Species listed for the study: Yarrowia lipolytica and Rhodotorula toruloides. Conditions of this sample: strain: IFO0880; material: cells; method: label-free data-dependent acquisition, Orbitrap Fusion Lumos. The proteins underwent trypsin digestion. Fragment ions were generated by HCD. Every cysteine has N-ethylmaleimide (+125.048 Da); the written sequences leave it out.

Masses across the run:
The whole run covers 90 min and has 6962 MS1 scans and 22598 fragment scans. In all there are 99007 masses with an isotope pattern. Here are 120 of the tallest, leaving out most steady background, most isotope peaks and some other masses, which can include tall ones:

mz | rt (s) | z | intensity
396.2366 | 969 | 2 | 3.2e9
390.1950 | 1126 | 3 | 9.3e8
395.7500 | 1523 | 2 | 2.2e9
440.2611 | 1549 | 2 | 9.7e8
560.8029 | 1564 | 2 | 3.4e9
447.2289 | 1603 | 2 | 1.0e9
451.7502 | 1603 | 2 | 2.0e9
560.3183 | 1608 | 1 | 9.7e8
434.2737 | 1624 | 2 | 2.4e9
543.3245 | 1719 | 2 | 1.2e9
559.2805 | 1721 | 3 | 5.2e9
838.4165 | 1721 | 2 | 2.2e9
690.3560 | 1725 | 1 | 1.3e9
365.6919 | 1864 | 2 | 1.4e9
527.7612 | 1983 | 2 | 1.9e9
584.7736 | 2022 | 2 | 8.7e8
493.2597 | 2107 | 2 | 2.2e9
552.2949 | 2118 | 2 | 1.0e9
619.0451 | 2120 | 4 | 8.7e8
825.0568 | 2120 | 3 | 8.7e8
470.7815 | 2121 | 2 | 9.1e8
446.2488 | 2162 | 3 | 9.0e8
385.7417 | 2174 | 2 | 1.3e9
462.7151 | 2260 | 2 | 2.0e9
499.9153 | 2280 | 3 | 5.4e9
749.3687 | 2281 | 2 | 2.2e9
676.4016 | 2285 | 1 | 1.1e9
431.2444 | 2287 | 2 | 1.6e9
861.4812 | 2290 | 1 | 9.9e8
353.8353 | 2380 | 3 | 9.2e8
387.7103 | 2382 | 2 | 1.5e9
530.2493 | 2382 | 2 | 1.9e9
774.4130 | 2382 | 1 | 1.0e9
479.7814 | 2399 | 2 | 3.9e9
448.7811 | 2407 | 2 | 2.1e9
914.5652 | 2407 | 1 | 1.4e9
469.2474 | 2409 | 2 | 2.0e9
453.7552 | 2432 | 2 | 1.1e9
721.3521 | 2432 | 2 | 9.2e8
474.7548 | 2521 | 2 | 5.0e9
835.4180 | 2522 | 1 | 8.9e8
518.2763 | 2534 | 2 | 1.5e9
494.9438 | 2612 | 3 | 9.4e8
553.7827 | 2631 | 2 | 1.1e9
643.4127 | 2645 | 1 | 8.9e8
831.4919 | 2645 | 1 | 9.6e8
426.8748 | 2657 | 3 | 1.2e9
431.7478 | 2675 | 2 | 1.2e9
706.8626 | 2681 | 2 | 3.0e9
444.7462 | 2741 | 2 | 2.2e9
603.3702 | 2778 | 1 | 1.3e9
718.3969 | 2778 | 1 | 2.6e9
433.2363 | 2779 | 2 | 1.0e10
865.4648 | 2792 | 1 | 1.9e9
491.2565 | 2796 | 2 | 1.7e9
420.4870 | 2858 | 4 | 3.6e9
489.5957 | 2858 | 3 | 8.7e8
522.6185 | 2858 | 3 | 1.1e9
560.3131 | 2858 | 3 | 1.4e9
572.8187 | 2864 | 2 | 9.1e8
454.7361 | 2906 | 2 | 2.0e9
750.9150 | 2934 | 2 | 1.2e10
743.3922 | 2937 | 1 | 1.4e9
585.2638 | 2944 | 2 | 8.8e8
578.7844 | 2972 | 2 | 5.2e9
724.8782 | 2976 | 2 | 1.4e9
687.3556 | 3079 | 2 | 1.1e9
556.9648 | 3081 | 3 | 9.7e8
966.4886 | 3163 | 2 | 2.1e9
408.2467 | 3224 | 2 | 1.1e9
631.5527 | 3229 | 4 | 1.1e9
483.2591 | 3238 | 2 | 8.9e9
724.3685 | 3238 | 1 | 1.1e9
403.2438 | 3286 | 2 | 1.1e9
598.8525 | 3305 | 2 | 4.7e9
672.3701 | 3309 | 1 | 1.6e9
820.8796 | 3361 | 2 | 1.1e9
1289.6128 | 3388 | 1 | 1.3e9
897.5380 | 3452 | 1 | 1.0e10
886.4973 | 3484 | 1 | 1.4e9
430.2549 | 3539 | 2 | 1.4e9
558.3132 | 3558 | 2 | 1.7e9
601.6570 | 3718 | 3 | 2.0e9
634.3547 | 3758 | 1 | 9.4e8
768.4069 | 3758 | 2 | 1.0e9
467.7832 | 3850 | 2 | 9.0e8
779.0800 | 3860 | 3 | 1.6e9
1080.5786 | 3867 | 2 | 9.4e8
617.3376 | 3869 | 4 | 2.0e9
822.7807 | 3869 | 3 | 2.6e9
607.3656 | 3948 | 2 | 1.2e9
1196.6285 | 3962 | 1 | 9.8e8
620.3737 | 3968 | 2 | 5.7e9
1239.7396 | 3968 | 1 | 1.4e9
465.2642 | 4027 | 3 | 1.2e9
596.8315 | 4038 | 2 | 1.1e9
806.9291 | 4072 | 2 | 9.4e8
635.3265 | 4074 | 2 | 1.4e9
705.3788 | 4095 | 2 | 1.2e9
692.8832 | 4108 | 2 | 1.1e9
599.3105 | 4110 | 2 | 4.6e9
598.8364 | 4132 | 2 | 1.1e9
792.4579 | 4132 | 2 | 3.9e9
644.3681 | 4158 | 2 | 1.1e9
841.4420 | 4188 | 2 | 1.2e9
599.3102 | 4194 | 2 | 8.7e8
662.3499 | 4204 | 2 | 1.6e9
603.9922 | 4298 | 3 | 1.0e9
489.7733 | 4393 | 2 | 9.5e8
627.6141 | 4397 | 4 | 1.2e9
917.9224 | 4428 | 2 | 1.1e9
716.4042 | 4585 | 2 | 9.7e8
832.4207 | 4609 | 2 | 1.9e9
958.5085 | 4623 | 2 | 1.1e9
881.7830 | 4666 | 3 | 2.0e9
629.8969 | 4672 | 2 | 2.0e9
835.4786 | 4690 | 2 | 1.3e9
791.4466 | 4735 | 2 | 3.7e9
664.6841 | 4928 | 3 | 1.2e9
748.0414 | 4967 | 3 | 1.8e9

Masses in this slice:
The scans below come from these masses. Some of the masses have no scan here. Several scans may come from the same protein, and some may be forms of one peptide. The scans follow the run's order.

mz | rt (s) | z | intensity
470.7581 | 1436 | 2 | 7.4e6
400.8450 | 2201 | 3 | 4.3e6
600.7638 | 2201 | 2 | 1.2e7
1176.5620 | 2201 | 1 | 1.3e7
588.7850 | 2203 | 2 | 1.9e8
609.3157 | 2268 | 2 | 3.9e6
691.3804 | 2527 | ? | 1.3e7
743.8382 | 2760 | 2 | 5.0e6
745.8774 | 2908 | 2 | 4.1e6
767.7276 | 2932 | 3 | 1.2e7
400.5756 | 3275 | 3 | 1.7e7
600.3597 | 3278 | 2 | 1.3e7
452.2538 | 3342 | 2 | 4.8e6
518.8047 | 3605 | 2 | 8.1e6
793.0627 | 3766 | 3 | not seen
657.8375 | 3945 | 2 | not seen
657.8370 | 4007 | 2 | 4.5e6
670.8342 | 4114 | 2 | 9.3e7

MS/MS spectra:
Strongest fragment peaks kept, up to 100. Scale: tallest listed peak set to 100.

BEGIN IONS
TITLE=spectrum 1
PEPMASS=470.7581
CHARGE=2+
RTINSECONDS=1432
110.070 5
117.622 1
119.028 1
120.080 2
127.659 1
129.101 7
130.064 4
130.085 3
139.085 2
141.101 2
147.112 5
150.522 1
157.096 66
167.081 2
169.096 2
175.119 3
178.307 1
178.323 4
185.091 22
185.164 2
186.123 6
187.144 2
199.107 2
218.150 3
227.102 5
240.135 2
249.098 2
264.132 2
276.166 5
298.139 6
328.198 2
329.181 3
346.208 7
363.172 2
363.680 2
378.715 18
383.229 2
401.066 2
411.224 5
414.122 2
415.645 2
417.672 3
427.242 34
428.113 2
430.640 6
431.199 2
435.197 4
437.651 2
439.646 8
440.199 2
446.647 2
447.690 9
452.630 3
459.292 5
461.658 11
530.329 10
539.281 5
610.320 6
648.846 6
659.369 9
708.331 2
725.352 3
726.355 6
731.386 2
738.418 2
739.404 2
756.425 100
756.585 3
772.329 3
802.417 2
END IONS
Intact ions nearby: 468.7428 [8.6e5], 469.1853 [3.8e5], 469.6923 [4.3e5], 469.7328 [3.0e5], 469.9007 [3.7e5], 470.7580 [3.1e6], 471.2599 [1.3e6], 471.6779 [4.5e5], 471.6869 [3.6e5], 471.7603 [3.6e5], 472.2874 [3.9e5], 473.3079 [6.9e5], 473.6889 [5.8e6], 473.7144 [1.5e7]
Fragment ions:
147.112 y1 +K
218.150 y2 +A
346.208 y3 +Q
459.292 y4 +L
530.329 y5 +A
659.369 y6 +E
756.425 y7 +P
378.715 y7²⁺
427.242 y8²⁺ +P
185.091 b2 +SP
129.101 y1-H2O
130.085 y1-NH3
328.198 y3-H2O
329.181 y3-NH3
738.418 y7-H2O
739.404 y7-NH3
167.081 b2-H2O
264.132 b3-H2O
157.096 a2
199.107 internal PE-CO
227.102 internal PE
298.139 internal PEA
411.224 internal PEAL
539.281 internal PEALQ
610.320 internal PEALQA
Proposed sequence: SPPEALQAK
Conf.: 99%
Protein: BY PROTMAP: gi|472582279|gb|EMS19971.1| 8-amino-7-oxononanoate synthase [Rhodosporidium toruloides NP11] gi|647400184|emb|CDR45444.1| RHTO0S11e00276g1_1 [Rhodosporidium toruloides] (FGENESH: predicted gene_3.8, A0A0K3CES2)

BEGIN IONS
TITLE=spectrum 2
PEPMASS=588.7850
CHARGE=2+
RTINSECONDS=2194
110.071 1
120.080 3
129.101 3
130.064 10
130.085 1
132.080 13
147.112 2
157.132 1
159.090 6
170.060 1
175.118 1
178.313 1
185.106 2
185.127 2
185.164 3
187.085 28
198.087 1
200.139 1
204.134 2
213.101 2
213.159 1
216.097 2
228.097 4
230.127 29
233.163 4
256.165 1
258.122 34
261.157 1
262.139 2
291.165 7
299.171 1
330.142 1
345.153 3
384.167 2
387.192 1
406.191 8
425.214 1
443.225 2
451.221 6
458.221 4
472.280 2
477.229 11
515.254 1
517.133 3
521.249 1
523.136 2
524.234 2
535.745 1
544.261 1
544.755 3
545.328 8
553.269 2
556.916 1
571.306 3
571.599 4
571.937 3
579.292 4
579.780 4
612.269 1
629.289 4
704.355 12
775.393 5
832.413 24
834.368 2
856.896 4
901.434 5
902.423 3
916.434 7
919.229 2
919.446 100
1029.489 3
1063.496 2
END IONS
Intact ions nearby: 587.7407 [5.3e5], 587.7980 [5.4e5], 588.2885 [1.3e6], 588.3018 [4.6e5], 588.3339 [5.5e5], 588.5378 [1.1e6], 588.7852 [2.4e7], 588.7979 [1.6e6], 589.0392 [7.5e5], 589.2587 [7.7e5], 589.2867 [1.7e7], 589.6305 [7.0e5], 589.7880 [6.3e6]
Fragment ions:
147.112 y1 +K
204.134 y2 +G
291.165 y3 +S
406.191 y4 +D
477.229 y5 +A
704.355 y7 +NL
775.393 y8 +A
832.413 y9 +G
919.446 y10 +S
553.269 y11²⁺ +W
258.122 b2 +AW
345.153 b3 +S
129.101 y1-H2O
130.085 y1-NH3
901.434 y10-H2O
902.423 y10-NH3
451.221 y10-H2O²⁺
544.261 y11-H2O²⁺
544.755 y11-NH3²⁺
384.167 b4-H2O
230.127 a2
579.780 prec-H2O²⁺
157.132 internal LA-CO
185.127 internal LA
198.087 internal SGA-H2O
216.097 internal SGA
299.171 internal ANL
330.142 internal SGAN
159.090 immonium W
Proposed sequence: AWSGANLADSGK
Conf.: 99%
Protein: Rho GTPase (Rt10032_c01g0248, A0A511K7A8)

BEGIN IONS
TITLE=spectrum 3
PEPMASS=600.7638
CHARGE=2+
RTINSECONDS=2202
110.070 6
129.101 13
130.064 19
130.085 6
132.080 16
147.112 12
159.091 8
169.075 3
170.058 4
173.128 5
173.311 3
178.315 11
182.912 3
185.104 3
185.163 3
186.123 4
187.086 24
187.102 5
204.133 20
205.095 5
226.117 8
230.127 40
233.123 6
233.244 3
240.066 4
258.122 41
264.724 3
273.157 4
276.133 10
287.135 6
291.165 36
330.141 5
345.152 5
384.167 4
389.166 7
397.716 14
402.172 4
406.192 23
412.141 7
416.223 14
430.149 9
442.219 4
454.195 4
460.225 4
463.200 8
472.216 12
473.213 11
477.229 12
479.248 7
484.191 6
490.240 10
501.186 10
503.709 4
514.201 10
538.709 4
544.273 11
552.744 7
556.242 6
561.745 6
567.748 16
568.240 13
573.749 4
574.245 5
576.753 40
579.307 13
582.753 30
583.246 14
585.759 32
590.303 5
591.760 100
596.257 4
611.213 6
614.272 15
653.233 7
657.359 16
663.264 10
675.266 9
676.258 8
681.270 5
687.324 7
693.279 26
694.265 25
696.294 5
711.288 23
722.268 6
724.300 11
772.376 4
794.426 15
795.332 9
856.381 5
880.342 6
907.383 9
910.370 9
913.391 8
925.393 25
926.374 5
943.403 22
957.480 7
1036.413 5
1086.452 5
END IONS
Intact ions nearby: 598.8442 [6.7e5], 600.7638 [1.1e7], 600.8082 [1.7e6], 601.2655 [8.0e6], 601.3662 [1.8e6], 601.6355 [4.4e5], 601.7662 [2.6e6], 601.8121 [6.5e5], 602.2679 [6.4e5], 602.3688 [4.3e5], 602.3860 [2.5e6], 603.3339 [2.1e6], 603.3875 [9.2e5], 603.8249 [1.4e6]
Fragment ions: no ion series assigned
Proposed sequence: unidentified

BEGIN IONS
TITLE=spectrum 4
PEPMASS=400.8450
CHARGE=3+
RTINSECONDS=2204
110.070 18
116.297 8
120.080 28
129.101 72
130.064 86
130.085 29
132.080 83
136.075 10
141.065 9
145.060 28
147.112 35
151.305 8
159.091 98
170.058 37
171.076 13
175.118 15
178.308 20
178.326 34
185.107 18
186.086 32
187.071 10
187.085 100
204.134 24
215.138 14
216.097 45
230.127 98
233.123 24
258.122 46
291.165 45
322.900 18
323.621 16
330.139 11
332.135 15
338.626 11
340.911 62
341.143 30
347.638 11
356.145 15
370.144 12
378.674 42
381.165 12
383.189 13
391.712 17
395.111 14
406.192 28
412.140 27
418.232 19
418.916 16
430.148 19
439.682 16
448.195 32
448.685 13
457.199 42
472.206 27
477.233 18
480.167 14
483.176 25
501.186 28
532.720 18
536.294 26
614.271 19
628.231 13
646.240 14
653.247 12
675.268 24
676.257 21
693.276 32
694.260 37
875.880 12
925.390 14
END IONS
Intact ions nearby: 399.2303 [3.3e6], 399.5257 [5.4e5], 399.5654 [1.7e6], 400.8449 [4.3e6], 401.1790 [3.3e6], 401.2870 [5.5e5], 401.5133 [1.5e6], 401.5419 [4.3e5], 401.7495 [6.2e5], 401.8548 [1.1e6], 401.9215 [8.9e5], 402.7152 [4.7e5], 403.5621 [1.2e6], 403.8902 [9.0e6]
Against scan 2, the neutral mass is about 23.96 Da heavier. The peaks in common include scan 2's b2, y1, y2 and y3. Shifted by that mass: that scan's y4 to 430.148, y5 to 501.186.
Fragment ions:
147.112 y1 +K
204.134 y2 +G
291.165 y3 +S
430.148 y4 +D(al)
501.186 y5 +A
614.271 y6 +L
472.206 y10²⁺
258.122 b2 +AW
129.101 y1-H2O
130.085 y1-NH3
412.140 y4-H2O
483.176 y5-H2O
356.145 y7-NH3²⁺
925.390 y10-H2O
230.127 a2
216.097 internal SGA
330.139 internal SGAN
159.091 immonium W
Proposed sequence: AWSGANLADSGK, carrying an aluminium ion in place of three protons (+23.958 Da) at an undetermined site
Conf.: 90%
Protein: Rho GTPase (Rt10032_c01g0248, A0A511K7A8)

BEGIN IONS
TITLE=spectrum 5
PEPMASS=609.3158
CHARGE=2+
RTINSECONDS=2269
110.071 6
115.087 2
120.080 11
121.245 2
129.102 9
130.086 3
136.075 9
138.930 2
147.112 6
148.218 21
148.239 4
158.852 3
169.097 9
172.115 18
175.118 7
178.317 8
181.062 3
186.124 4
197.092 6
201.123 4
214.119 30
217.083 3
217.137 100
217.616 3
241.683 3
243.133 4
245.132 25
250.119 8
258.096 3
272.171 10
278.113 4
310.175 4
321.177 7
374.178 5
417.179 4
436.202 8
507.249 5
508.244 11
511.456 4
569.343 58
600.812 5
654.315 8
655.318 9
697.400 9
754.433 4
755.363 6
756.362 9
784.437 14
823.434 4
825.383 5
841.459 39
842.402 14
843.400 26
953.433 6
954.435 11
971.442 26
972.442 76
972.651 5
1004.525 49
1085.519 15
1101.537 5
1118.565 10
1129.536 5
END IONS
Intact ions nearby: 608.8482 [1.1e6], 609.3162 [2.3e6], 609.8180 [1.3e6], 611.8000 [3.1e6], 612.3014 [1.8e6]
Fragment ions:
175.118 y1 +R
272.171 y2 +P
569.343 y5 +PSL
697.400 y6 +Q
784.437 y7 +S
841.459 y8 +G
1004.525 y9 +Y
1118.565 y10 +N
214.119 b2 +VN
823.434 y8-H2O
1101.537 y10-NH3
197.092 b2-NH3
417.179 b4-NH3
186.124 a2
600.812 prec-NH3²⁺
136.075 immonium Y
Proposed sequence: VNYGSQPSLPR
Conf.: 99%
Protein: Rho GTPase (Rt10032_c01g0248, A0A511K7A8)

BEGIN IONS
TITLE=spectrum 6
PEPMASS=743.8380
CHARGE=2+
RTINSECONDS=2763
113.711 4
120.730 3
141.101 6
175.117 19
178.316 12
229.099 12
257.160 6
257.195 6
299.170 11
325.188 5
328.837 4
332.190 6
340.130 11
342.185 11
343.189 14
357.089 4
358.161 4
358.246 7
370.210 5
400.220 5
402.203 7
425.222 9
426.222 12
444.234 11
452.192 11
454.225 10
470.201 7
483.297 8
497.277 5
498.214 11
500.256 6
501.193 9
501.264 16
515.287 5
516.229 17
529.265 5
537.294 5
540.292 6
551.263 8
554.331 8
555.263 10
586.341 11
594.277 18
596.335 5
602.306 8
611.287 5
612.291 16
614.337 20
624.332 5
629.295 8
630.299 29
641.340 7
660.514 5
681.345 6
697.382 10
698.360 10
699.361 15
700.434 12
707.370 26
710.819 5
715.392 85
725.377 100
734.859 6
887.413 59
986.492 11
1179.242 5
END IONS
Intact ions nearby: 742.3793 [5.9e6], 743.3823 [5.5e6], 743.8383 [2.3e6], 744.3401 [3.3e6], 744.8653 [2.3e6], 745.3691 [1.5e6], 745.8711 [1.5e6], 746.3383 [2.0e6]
Fragment ions: no ion series assigned
Proposed sequence: no confident match

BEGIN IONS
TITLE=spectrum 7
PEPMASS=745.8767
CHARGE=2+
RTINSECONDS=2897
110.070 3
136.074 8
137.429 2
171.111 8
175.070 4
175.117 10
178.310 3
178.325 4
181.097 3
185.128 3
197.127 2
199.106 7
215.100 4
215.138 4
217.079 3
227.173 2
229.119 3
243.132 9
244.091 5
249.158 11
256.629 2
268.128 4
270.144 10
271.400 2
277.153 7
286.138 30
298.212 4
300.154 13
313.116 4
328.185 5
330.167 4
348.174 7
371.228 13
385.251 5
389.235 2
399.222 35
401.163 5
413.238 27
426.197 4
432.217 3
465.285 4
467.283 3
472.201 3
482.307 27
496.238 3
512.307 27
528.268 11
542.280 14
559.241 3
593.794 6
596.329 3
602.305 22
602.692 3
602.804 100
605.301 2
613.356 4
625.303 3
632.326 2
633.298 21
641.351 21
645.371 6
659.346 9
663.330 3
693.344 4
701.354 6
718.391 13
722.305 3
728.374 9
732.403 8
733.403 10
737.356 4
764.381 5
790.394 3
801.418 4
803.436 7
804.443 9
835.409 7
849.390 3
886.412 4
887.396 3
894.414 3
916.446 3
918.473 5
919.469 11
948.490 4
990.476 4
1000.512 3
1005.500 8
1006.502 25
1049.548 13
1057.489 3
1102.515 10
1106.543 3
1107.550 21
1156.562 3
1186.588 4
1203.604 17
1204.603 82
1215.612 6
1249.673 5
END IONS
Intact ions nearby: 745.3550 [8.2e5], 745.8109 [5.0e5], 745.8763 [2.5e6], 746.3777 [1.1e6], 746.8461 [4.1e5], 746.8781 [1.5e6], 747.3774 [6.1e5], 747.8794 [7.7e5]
Fragment ions:
175.117 y1 +R
385.251 y3 +PI
482.307 y4 +P
645.371 y5 +Y
732.403 y6 +S
803.436 y7 +A
918.473 y8 +D
1005.500 y9 +S
1106.543 y10 +T
1203.604 y11 +P
602.305 y11²⁺
175.070 b2 +SS
465.285 y4-NH3
1186.588 y11-NH3
593.794 y11-NH3²⁺
693.344 y13-H2O²⁺
270.144 b3-H2O
737.356 prec-NH3²⁺
136.074 immonium Y
Proposed sequence: SSIPTSDASYPPIR
Conf.: 99%
Protein: glucan 1,3-beta-glucosidase (FGENESH: predicted gene_4.41, A0A0K3C9I2)

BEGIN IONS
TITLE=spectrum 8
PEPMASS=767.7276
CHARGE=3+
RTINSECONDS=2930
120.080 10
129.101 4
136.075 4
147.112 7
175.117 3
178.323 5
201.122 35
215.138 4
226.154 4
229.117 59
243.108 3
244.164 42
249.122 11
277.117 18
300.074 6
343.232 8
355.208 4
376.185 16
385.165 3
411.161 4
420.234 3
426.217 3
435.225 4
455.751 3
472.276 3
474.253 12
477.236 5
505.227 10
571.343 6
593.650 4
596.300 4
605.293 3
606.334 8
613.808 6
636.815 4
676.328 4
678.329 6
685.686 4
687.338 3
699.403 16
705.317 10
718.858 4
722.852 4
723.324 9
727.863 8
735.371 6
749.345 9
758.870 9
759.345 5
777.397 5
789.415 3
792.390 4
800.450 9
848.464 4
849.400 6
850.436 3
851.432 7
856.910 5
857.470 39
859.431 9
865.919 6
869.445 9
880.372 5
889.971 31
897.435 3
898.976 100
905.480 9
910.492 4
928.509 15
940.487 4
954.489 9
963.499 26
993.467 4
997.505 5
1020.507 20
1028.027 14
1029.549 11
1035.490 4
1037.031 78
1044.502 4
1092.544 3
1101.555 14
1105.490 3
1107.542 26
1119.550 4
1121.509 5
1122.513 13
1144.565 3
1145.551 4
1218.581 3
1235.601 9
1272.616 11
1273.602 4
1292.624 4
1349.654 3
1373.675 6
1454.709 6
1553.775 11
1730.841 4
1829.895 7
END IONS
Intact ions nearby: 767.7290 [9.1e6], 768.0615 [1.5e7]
Fragment ions:
147.112 y1 +K
244.164 y2 +P
343.232 y3 +V
472.276 y4 +E
571.343 y5 +V
699.403 y7 +GA
800.450 y8 +T
857.470 y9 +G
928.509 y10 +A
1029.549 y11 +T
898.976 y19²⁺
963.499 y20²⁺ +E
1037.031 y21²⁺ +F
1101.555 y22²⁺ +E
229.117 b2 +VE
376.185 b3 +F
505.227 b4 +E
859.431 b7 +PTR
1144.565 b10 +PST
1272.616 b12 +GA
636.815 b12²⁺
1373.675 b13 +T
687.338 b13²⁺
722.852 b14²⁺ +A
1730.841 b18
865.919 b18²⁺
1829.895 b19 +V
129.101 y1-H2O
226.154 y2-H2O
420.234 y9-H2O²⁺
910.492 y10-H2O
455.751 y10-H2O²⁺
889.971 y19-H2O²⁺
954.489 y20-H2O²⁺
1028.027 y21-H2O²⁺
1092.544 y22-H2O²⁺
678.329 b13-H2O²⁺
856.910 b18-H2O²⁺
1020.507 b21-H2O²⁺
201.122 a2
477.236 a4
249.122 internal EF-CO
277.117 internal EF
355.208 internal PTR
120.080 immonium F
Proposed sequence: VEFEPTRPSTGATAGTGAVEVPK
Conf.: 99%
Protein: Uncharacterized protein (FGENESH: predicted gene_6.56, A0A0K3CED3)

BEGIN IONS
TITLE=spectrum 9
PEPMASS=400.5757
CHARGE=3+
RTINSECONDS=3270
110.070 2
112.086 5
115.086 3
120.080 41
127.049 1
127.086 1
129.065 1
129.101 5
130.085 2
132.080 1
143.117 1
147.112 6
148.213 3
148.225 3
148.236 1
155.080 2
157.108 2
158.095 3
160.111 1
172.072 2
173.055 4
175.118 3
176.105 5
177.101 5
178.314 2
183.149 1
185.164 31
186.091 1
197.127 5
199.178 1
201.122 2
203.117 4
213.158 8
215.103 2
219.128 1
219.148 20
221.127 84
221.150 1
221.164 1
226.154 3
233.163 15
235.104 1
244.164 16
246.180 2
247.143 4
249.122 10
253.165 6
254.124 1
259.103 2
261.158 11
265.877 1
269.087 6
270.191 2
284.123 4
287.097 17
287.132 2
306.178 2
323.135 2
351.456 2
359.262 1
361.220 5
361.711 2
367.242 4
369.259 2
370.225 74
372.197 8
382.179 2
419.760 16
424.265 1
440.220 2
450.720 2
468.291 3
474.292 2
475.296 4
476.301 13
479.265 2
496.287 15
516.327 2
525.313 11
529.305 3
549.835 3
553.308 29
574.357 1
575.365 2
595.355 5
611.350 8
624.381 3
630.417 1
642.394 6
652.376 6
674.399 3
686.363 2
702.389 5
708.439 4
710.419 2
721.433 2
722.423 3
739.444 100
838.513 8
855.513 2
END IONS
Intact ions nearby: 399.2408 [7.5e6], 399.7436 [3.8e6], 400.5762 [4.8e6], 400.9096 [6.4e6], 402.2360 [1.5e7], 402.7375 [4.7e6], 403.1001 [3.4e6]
Fragment ions:
147.112 y1 +K
244.164 y2 +P
529.305 y4 +RE
642.394 y5 +L
739.444 y6 +P
370.225 y6²⁺
838.513 y7 +V
419.760 y7²⁺
476.301 y8²⁺ +I
549.835 y9²⁺ +F
249.122 b2 +TF
129.101 y1-H2O
130.085 y1-NH3
226.154 y2-H2O
624.381 y5-H2O
721.433 y6-H2O
722.423 y6-NH3
361.220 y6-H2O²⁺
361.711 y6-NH3²⁺
221.127 a2
185.164 internal IV-CO
197.127 internal VP
213.158 internal IV
233.163 internal FI-CO
261.158 internal FI
270.191 internal LR
367.242 internal PLR
496.287 internal PLRE
112.086 immonium R-NH3
120.080 immonium F
Proposed sequence: TFIVPLREPK
Conf.: 99%
Protein: Acyl-coenzyme A oxidase (FGENESH: predicted gene_11.7, A0A0K3CME7)

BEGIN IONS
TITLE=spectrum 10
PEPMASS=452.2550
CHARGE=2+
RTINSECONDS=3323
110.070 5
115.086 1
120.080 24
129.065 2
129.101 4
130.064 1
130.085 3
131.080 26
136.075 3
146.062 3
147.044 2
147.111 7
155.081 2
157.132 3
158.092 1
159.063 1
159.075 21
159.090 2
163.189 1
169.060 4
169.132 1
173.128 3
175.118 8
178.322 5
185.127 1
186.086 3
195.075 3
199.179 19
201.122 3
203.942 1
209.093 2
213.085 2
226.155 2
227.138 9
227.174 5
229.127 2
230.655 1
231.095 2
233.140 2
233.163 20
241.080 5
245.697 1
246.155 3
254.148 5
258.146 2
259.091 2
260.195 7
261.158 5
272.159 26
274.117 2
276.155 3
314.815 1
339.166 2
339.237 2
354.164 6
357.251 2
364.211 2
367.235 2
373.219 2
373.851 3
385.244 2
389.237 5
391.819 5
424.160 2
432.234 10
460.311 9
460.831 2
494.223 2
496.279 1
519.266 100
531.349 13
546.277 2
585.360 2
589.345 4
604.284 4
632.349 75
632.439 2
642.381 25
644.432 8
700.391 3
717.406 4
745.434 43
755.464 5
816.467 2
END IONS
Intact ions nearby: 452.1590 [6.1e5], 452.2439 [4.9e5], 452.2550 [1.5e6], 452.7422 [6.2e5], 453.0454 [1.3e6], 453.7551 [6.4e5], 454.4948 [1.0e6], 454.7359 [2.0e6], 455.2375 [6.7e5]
Fragment ions:
175.118 y1 +R
246.155 y2 +A
432.234 y3 +W
519.266 y4 +S
632.349 y5 +I
745.434 y6 +L
373.219 y6²⁺
816.467 y7 +A
159.075 b2 +SA
272.159 b3 +L
385.244 b4 +I
158.092 y1-NH3
229.127 y2-NH3
364.211 y6-H2O²⁺
254.148 b3-H2O
367.235 b4-H2O
131.080 a2
357.251 a4
157.132 internal AL-CO
173.128 internal IS-CO
185.127 internal AL
199.179 internal LI-CO
201.122 internal IS
227.174 internal LI
274.117 internal SW
159.090 immonium W
Proposed sequence: SALISWAR
Conf.: 99%
Protein: Rho GTPase (Rt10032_c01g0248, A0A511K7A8)

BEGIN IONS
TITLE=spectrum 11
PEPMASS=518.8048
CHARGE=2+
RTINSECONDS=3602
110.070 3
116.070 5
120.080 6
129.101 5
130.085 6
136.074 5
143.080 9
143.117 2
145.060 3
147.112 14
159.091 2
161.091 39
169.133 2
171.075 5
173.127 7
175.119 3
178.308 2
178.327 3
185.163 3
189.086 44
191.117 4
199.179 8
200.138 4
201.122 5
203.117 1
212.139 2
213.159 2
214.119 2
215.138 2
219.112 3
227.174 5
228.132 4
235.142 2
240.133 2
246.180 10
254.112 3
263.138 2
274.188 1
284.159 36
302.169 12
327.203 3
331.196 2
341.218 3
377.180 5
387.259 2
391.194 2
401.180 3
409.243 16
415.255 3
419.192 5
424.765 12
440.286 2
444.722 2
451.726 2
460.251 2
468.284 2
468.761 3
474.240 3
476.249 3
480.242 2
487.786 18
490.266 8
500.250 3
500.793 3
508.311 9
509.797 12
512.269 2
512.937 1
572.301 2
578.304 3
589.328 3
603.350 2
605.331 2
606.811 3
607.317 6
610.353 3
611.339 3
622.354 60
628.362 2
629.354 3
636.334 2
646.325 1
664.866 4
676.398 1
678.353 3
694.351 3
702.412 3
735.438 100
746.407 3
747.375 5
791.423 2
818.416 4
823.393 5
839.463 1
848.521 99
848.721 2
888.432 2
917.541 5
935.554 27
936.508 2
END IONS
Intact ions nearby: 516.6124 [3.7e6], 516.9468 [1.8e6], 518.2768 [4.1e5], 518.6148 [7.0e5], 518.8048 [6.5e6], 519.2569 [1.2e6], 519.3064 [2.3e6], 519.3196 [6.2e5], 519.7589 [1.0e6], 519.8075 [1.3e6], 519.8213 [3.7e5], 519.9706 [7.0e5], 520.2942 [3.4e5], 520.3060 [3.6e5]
Fragment ions:
147.112 y1 +K
246.180 y2 +V
409.243 y3 +Y
508.311 y4 +V
622.354 y5 +N
735.438 y6 +L
848.521 y7 +L
424.765 y7²⁺
935.554 y8 +S
468.284 y8²⁺
189.086 b2 +TS
302.169 b3 +L
415.255 b4 +L
628.362 b6 +NV
791.423 b7 +Y
129.101 y1-H2O
130.085 y1-NH3
605.331 y5-NH3
917.541 y8-H2O
171.075 b2-H2O
284.159 b3-H2O
512.269 b5-NH3
610.353 b6-H2O
611.339 b6-NH3
161.091 a2
387.259 a4
509.797 prec-H2O²⁺
173.127 internal SL-CO
199.179 internal LL-CO
200.138 internal LN-CO
201.122 internal SL
214.119 internal NV
227.174 internal LL
228.132 internal LN
235.142 internal VY-CO
263.138 internal VY
327.203 internal LNV
341.218 internal LLN
377.180 internal NVY
440.286 internal LLNV
476.249 internal NVYV
490.266 internal LNVY
136.074 immonium Y
Proposed sequence: TSLLNVYVK
Conf.: 99%
Protein: Rho GTPase (Rt10032_c01g0248, A0A511K7A8)

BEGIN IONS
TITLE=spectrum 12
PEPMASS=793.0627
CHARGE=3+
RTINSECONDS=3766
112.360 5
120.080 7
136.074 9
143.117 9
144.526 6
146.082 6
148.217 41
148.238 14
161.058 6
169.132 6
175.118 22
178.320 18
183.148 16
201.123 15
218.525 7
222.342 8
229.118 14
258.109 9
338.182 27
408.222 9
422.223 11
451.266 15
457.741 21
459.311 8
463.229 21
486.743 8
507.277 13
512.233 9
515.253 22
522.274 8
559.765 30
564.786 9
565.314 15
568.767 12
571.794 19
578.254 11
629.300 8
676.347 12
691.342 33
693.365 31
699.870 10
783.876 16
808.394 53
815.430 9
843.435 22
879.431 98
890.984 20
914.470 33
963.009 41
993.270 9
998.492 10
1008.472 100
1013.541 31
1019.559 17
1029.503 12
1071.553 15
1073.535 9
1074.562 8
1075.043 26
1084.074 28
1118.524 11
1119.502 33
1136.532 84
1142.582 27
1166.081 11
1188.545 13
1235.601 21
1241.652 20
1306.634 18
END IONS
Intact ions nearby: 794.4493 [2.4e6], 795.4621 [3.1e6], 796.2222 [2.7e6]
Fragment ions:
175.118 y1 +R
338.182 y2 +Y
451.266 y3 +L
565.314 y4 +N
693.365 y5 +Q
808.394 y6 +D
879.431 y7 +A
1008.472 y8 +E
1136.532 y9 +Q
568.767 y9²⁺
1235.601 y10 +V
1306.634 y11 +A
1075.043 y19²⁺
229.118 b2 +ID
578.254 b5 +PDH
691.342 b6 +I
486.743 b9²⁺ +PSP
1071.553 b10 +V
1142.582 b11 +A
571.794 b11²⁺
1241.652 b12 +V
676.347 y5-NH3
1118.524 y9-H2O
1119.502 y9-NH3
559.765 y9-H2O²⁺
201.123 a2
258.109 internal QE
463.229 internal PDHI
136.074 immonium Y
Proposed sequence: IDPDHIPSPVAVQEADQNLYR
Conf.: 99%
Protein: Protein transporter SEC24 (FGENESH: predicted gene_9.105, A0A0K3CIY3)

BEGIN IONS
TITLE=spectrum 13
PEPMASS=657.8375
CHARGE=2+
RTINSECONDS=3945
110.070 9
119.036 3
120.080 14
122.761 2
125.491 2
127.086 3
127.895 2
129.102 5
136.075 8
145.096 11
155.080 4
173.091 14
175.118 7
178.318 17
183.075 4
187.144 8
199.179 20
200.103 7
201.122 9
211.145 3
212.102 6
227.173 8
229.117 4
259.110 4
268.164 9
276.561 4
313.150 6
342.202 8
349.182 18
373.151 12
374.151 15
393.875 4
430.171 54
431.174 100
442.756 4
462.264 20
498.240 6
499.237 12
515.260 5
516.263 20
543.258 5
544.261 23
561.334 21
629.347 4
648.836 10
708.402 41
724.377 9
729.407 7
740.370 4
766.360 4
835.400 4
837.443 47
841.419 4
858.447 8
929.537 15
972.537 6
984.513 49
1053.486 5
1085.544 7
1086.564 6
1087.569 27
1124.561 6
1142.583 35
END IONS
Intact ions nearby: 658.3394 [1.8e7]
Fragment ions:
175.118 y1 +R
349.182 y3 +SS
462.264 y4 +I
561.334 y5 +V
708.402 y6 +F
837.443 y7 +E
984.513 y8 +F
1142.583 y10 +GT
173.091 b2 +AT
1124.561 y10-H2O
155.080 b2-H2O
212.102 b3-H2O
313.150 b4-H2O
835.400 b8-H2O
145.096 a2
648.836 prec-H2O²⁺
120.080 immonium F
Proposed sequence: ATGTFEFVISSR
Conf.: 99%
Protein: Sperm nuclear basic protein PL-I isoform PLIb (FGENESH: predicted gene_1.677, A0A0K3CCE6)

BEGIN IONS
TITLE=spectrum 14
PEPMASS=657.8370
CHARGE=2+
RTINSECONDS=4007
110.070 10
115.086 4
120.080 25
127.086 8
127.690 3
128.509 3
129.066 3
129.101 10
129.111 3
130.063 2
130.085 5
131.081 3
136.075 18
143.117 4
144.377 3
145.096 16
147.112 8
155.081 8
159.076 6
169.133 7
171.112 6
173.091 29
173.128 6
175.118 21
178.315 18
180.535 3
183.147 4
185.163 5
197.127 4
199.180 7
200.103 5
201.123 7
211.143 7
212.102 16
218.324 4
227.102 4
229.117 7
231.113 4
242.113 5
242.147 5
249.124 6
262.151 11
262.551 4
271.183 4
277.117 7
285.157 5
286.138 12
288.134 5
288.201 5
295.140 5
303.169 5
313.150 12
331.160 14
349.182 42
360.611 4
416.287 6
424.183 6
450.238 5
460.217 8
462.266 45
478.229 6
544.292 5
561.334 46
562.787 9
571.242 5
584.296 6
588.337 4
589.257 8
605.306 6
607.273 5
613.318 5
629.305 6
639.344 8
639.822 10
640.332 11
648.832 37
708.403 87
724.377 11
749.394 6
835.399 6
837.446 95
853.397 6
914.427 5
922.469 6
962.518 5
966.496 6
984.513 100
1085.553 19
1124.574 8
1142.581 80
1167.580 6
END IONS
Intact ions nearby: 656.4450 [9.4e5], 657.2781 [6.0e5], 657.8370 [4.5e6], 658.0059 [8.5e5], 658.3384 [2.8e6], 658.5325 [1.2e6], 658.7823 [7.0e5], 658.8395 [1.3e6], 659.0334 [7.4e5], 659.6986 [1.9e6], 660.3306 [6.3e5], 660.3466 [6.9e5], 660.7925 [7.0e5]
The same precursor as scan 13. The peaks in common include scan 13's y1, y3, y4, y5, y6, y7, y8 and y10.
Fragment ions:
175.118 y1 +R
262.151 y2 +S
349.182 y3 +S
462.266 y4 +I
561.334 y5 +V
708.403 y6 +F
837.446 y7 +E
984.513 y8 +F
1085.553 y9 +T
1142.581 y10 +G
173.091 b2 +AT
331.160 b4 +GT
478.229 b5 +F
607.273 b6 +E
966.496 b9 +FVI
1124.574 y10-H2O
562.787 y10-H2O²⁺
613.318 y11-H2O²⁺
155.081 b2-H2O
212.102 b3-H2O
313.150 b4-H2O
460.217 b5-H2O
589.257 b6-H2O
835.399 b8-H2O
145.096 a2
648.832 prec-H2O²⁺
131.081 internal TG-CO
159.076 internal TG
173.128 internal IS-CO
201.123 internal IS
231.113 internal TF-H2O
249.124 internal TF
277.117 internal FE
424.183 internal FEF
120.080 immonium F
Proposed sequence: ATGTFEFVISSR
Conf.: 99%
Protein: Sperm nuclear basic protein PL-I isoform PLIb (FGENESH: predicted gene_1.677, A0A0K3CCE6)

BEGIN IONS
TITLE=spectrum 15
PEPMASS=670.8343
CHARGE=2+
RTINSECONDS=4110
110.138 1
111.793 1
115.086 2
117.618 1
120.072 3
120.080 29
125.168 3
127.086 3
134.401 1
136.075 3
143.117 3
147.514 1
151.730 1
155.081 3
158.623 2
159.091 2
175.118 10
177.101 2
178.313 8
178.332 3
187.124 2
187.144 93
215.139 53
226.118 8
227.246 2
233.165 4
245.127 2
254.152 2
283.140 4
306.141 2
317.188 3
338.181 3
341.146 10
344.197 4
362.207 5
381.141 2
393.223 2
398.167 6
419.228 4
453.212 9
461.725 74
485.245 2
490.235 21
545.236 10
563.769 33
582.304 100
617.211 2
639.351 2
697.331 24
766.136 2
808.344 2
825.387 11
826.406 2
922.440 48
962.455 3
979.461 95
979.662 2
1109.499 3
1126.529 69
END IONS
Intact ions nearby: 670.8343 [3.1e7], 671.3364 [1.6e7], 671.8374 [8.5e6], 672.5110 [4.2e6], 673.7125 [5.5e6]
Fragment ions:
175.118 y1 +R
338.181 y2 +Y
485.245 y3 +F
582.304 y4 +P
697.331 y5 +D
825.387 y6 +Q
922.440 y7 +P
461.725 y7²⁺
979.461 y8 +G
490.235 y8²⁺
1126.529 y9 +F
563.769 y9²⁺
215.139 b2 +TL
362.207 b3 +F
419.228 b4 +G
453.212 y7-NH3²⁺
1109.499 y9-NH3
344.197 b3-H2O
187.144 a2
127.086 internal GP-CO
155.081 internal GP
226.118 internal PQ
245.127 internal PF
283.140 internal GPQ
341.146 internal PQD
398.167 internal GPQD
120.080 immonium F
136.075 immonium Y
Proposed sequence: TLFGPQDPFYR
Conf.: 99%
Protein: Protein transporter SEC24 (FGENESH: predicted gene_9.105, A0A0K3CIY3)

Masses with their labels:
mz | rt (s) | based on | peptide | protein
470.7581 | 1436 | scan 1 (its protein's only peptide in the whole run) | SPPEALQAK | BY PROTMAP: gi|472582279|gb|EMS19971.1| 8-amino-7-oxononanoate synthase [Rhodosporidium toruloides NP11] gi|647400184|emb|CDR45444.1| RHTO0S11e00276g1_1 [Rhodosporidium toruloides] (A0A0K3CES2) (rests on one peptide)
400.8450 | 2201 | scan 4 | AWSGANLADSGK, carrying an aluminium ion in place of three protons (+23.958 Da) at an undetermined site | Rho GTPase (A0A511K7A8)
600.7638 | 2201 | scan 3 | not assigned | -
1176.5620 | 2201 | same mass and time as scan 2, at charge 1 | AWSGANLADSGK | Rho GTPase (A0A511K7A8)
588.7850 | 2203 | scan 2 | AWSGANLADSGK | Rho GTPase (A0A511K7A8)
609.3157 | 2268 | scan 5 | VNYGSQPSLPR | Rho GTPase (A0A511K7A8)
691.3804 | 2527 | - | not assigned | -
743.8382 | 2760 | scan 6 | not assigned | -
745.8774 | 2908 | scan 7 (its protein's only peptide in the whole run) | SSIPTSDASYPPIR | glucan 1,3-beta-glucosidase (A0A0K3C9I2) (rests on one peptide)
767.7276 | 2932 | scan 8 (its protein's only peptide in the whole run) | VEFEPTRPSTGATAGTGAVEVPK | Uncharacterized protein (A0A0K3CED3) (rests on one peptide)
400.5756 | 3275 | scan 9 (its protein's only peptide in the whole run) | TFIVPLREPK | Acyl-coenzyme A oxidase (A0A0K3CME7) (rests on one peptide)
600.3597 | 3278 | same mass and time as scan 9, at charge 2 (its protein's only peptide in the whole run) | TFIVPLREPK | Acyl-coenzyme A oxidase (A0A0K3CME7) (rests on one peptide)
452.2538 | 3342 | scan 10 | SALISWAR | Rho GTPase (A0A511K7A8)
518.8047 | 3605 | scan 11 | TSLLNVYVK | Rho GTPase (A0A511K7A8)
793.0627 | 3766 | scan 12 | IDPDHIPSPVAVQEADQNLYR | Protein transporter SEC24 (A0A0K3CIY3)
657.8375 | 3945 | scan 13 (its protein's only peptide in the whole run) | ATGTFEFVISSR | Sperm nuclear basic protein PL-I isoform PLIb (A0A0K3CCE6) (rests on one peptide)
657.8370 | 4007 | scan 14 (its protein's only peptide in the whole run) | ATGTFEFVISSR | Sperm nuclear basic protein PL-I isoform PLIb (A0A0K3CCE6) (rests on one peptide)
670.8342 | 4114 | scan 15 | TLFGPQDPFYR | Protein transporter SEC24 (A0A0K3CIY3)

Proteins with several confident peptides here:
- Scans 2, 4, 5, 10 and 11: 4 peptides of Rho GTPase (Rt10032_c01g0248, A0A511K7A8). These scans cover residues 47-55, 301-311, 440-451 and 542-549 of its 890 residues.
- Scans 12 and 15: 2 peptides of Protein transporter SEC24 (FGENESH: predicted gene_9.105, A0A0K3CIY3). These scans cover residues 222-242 and 587-597 of its 1034 residues.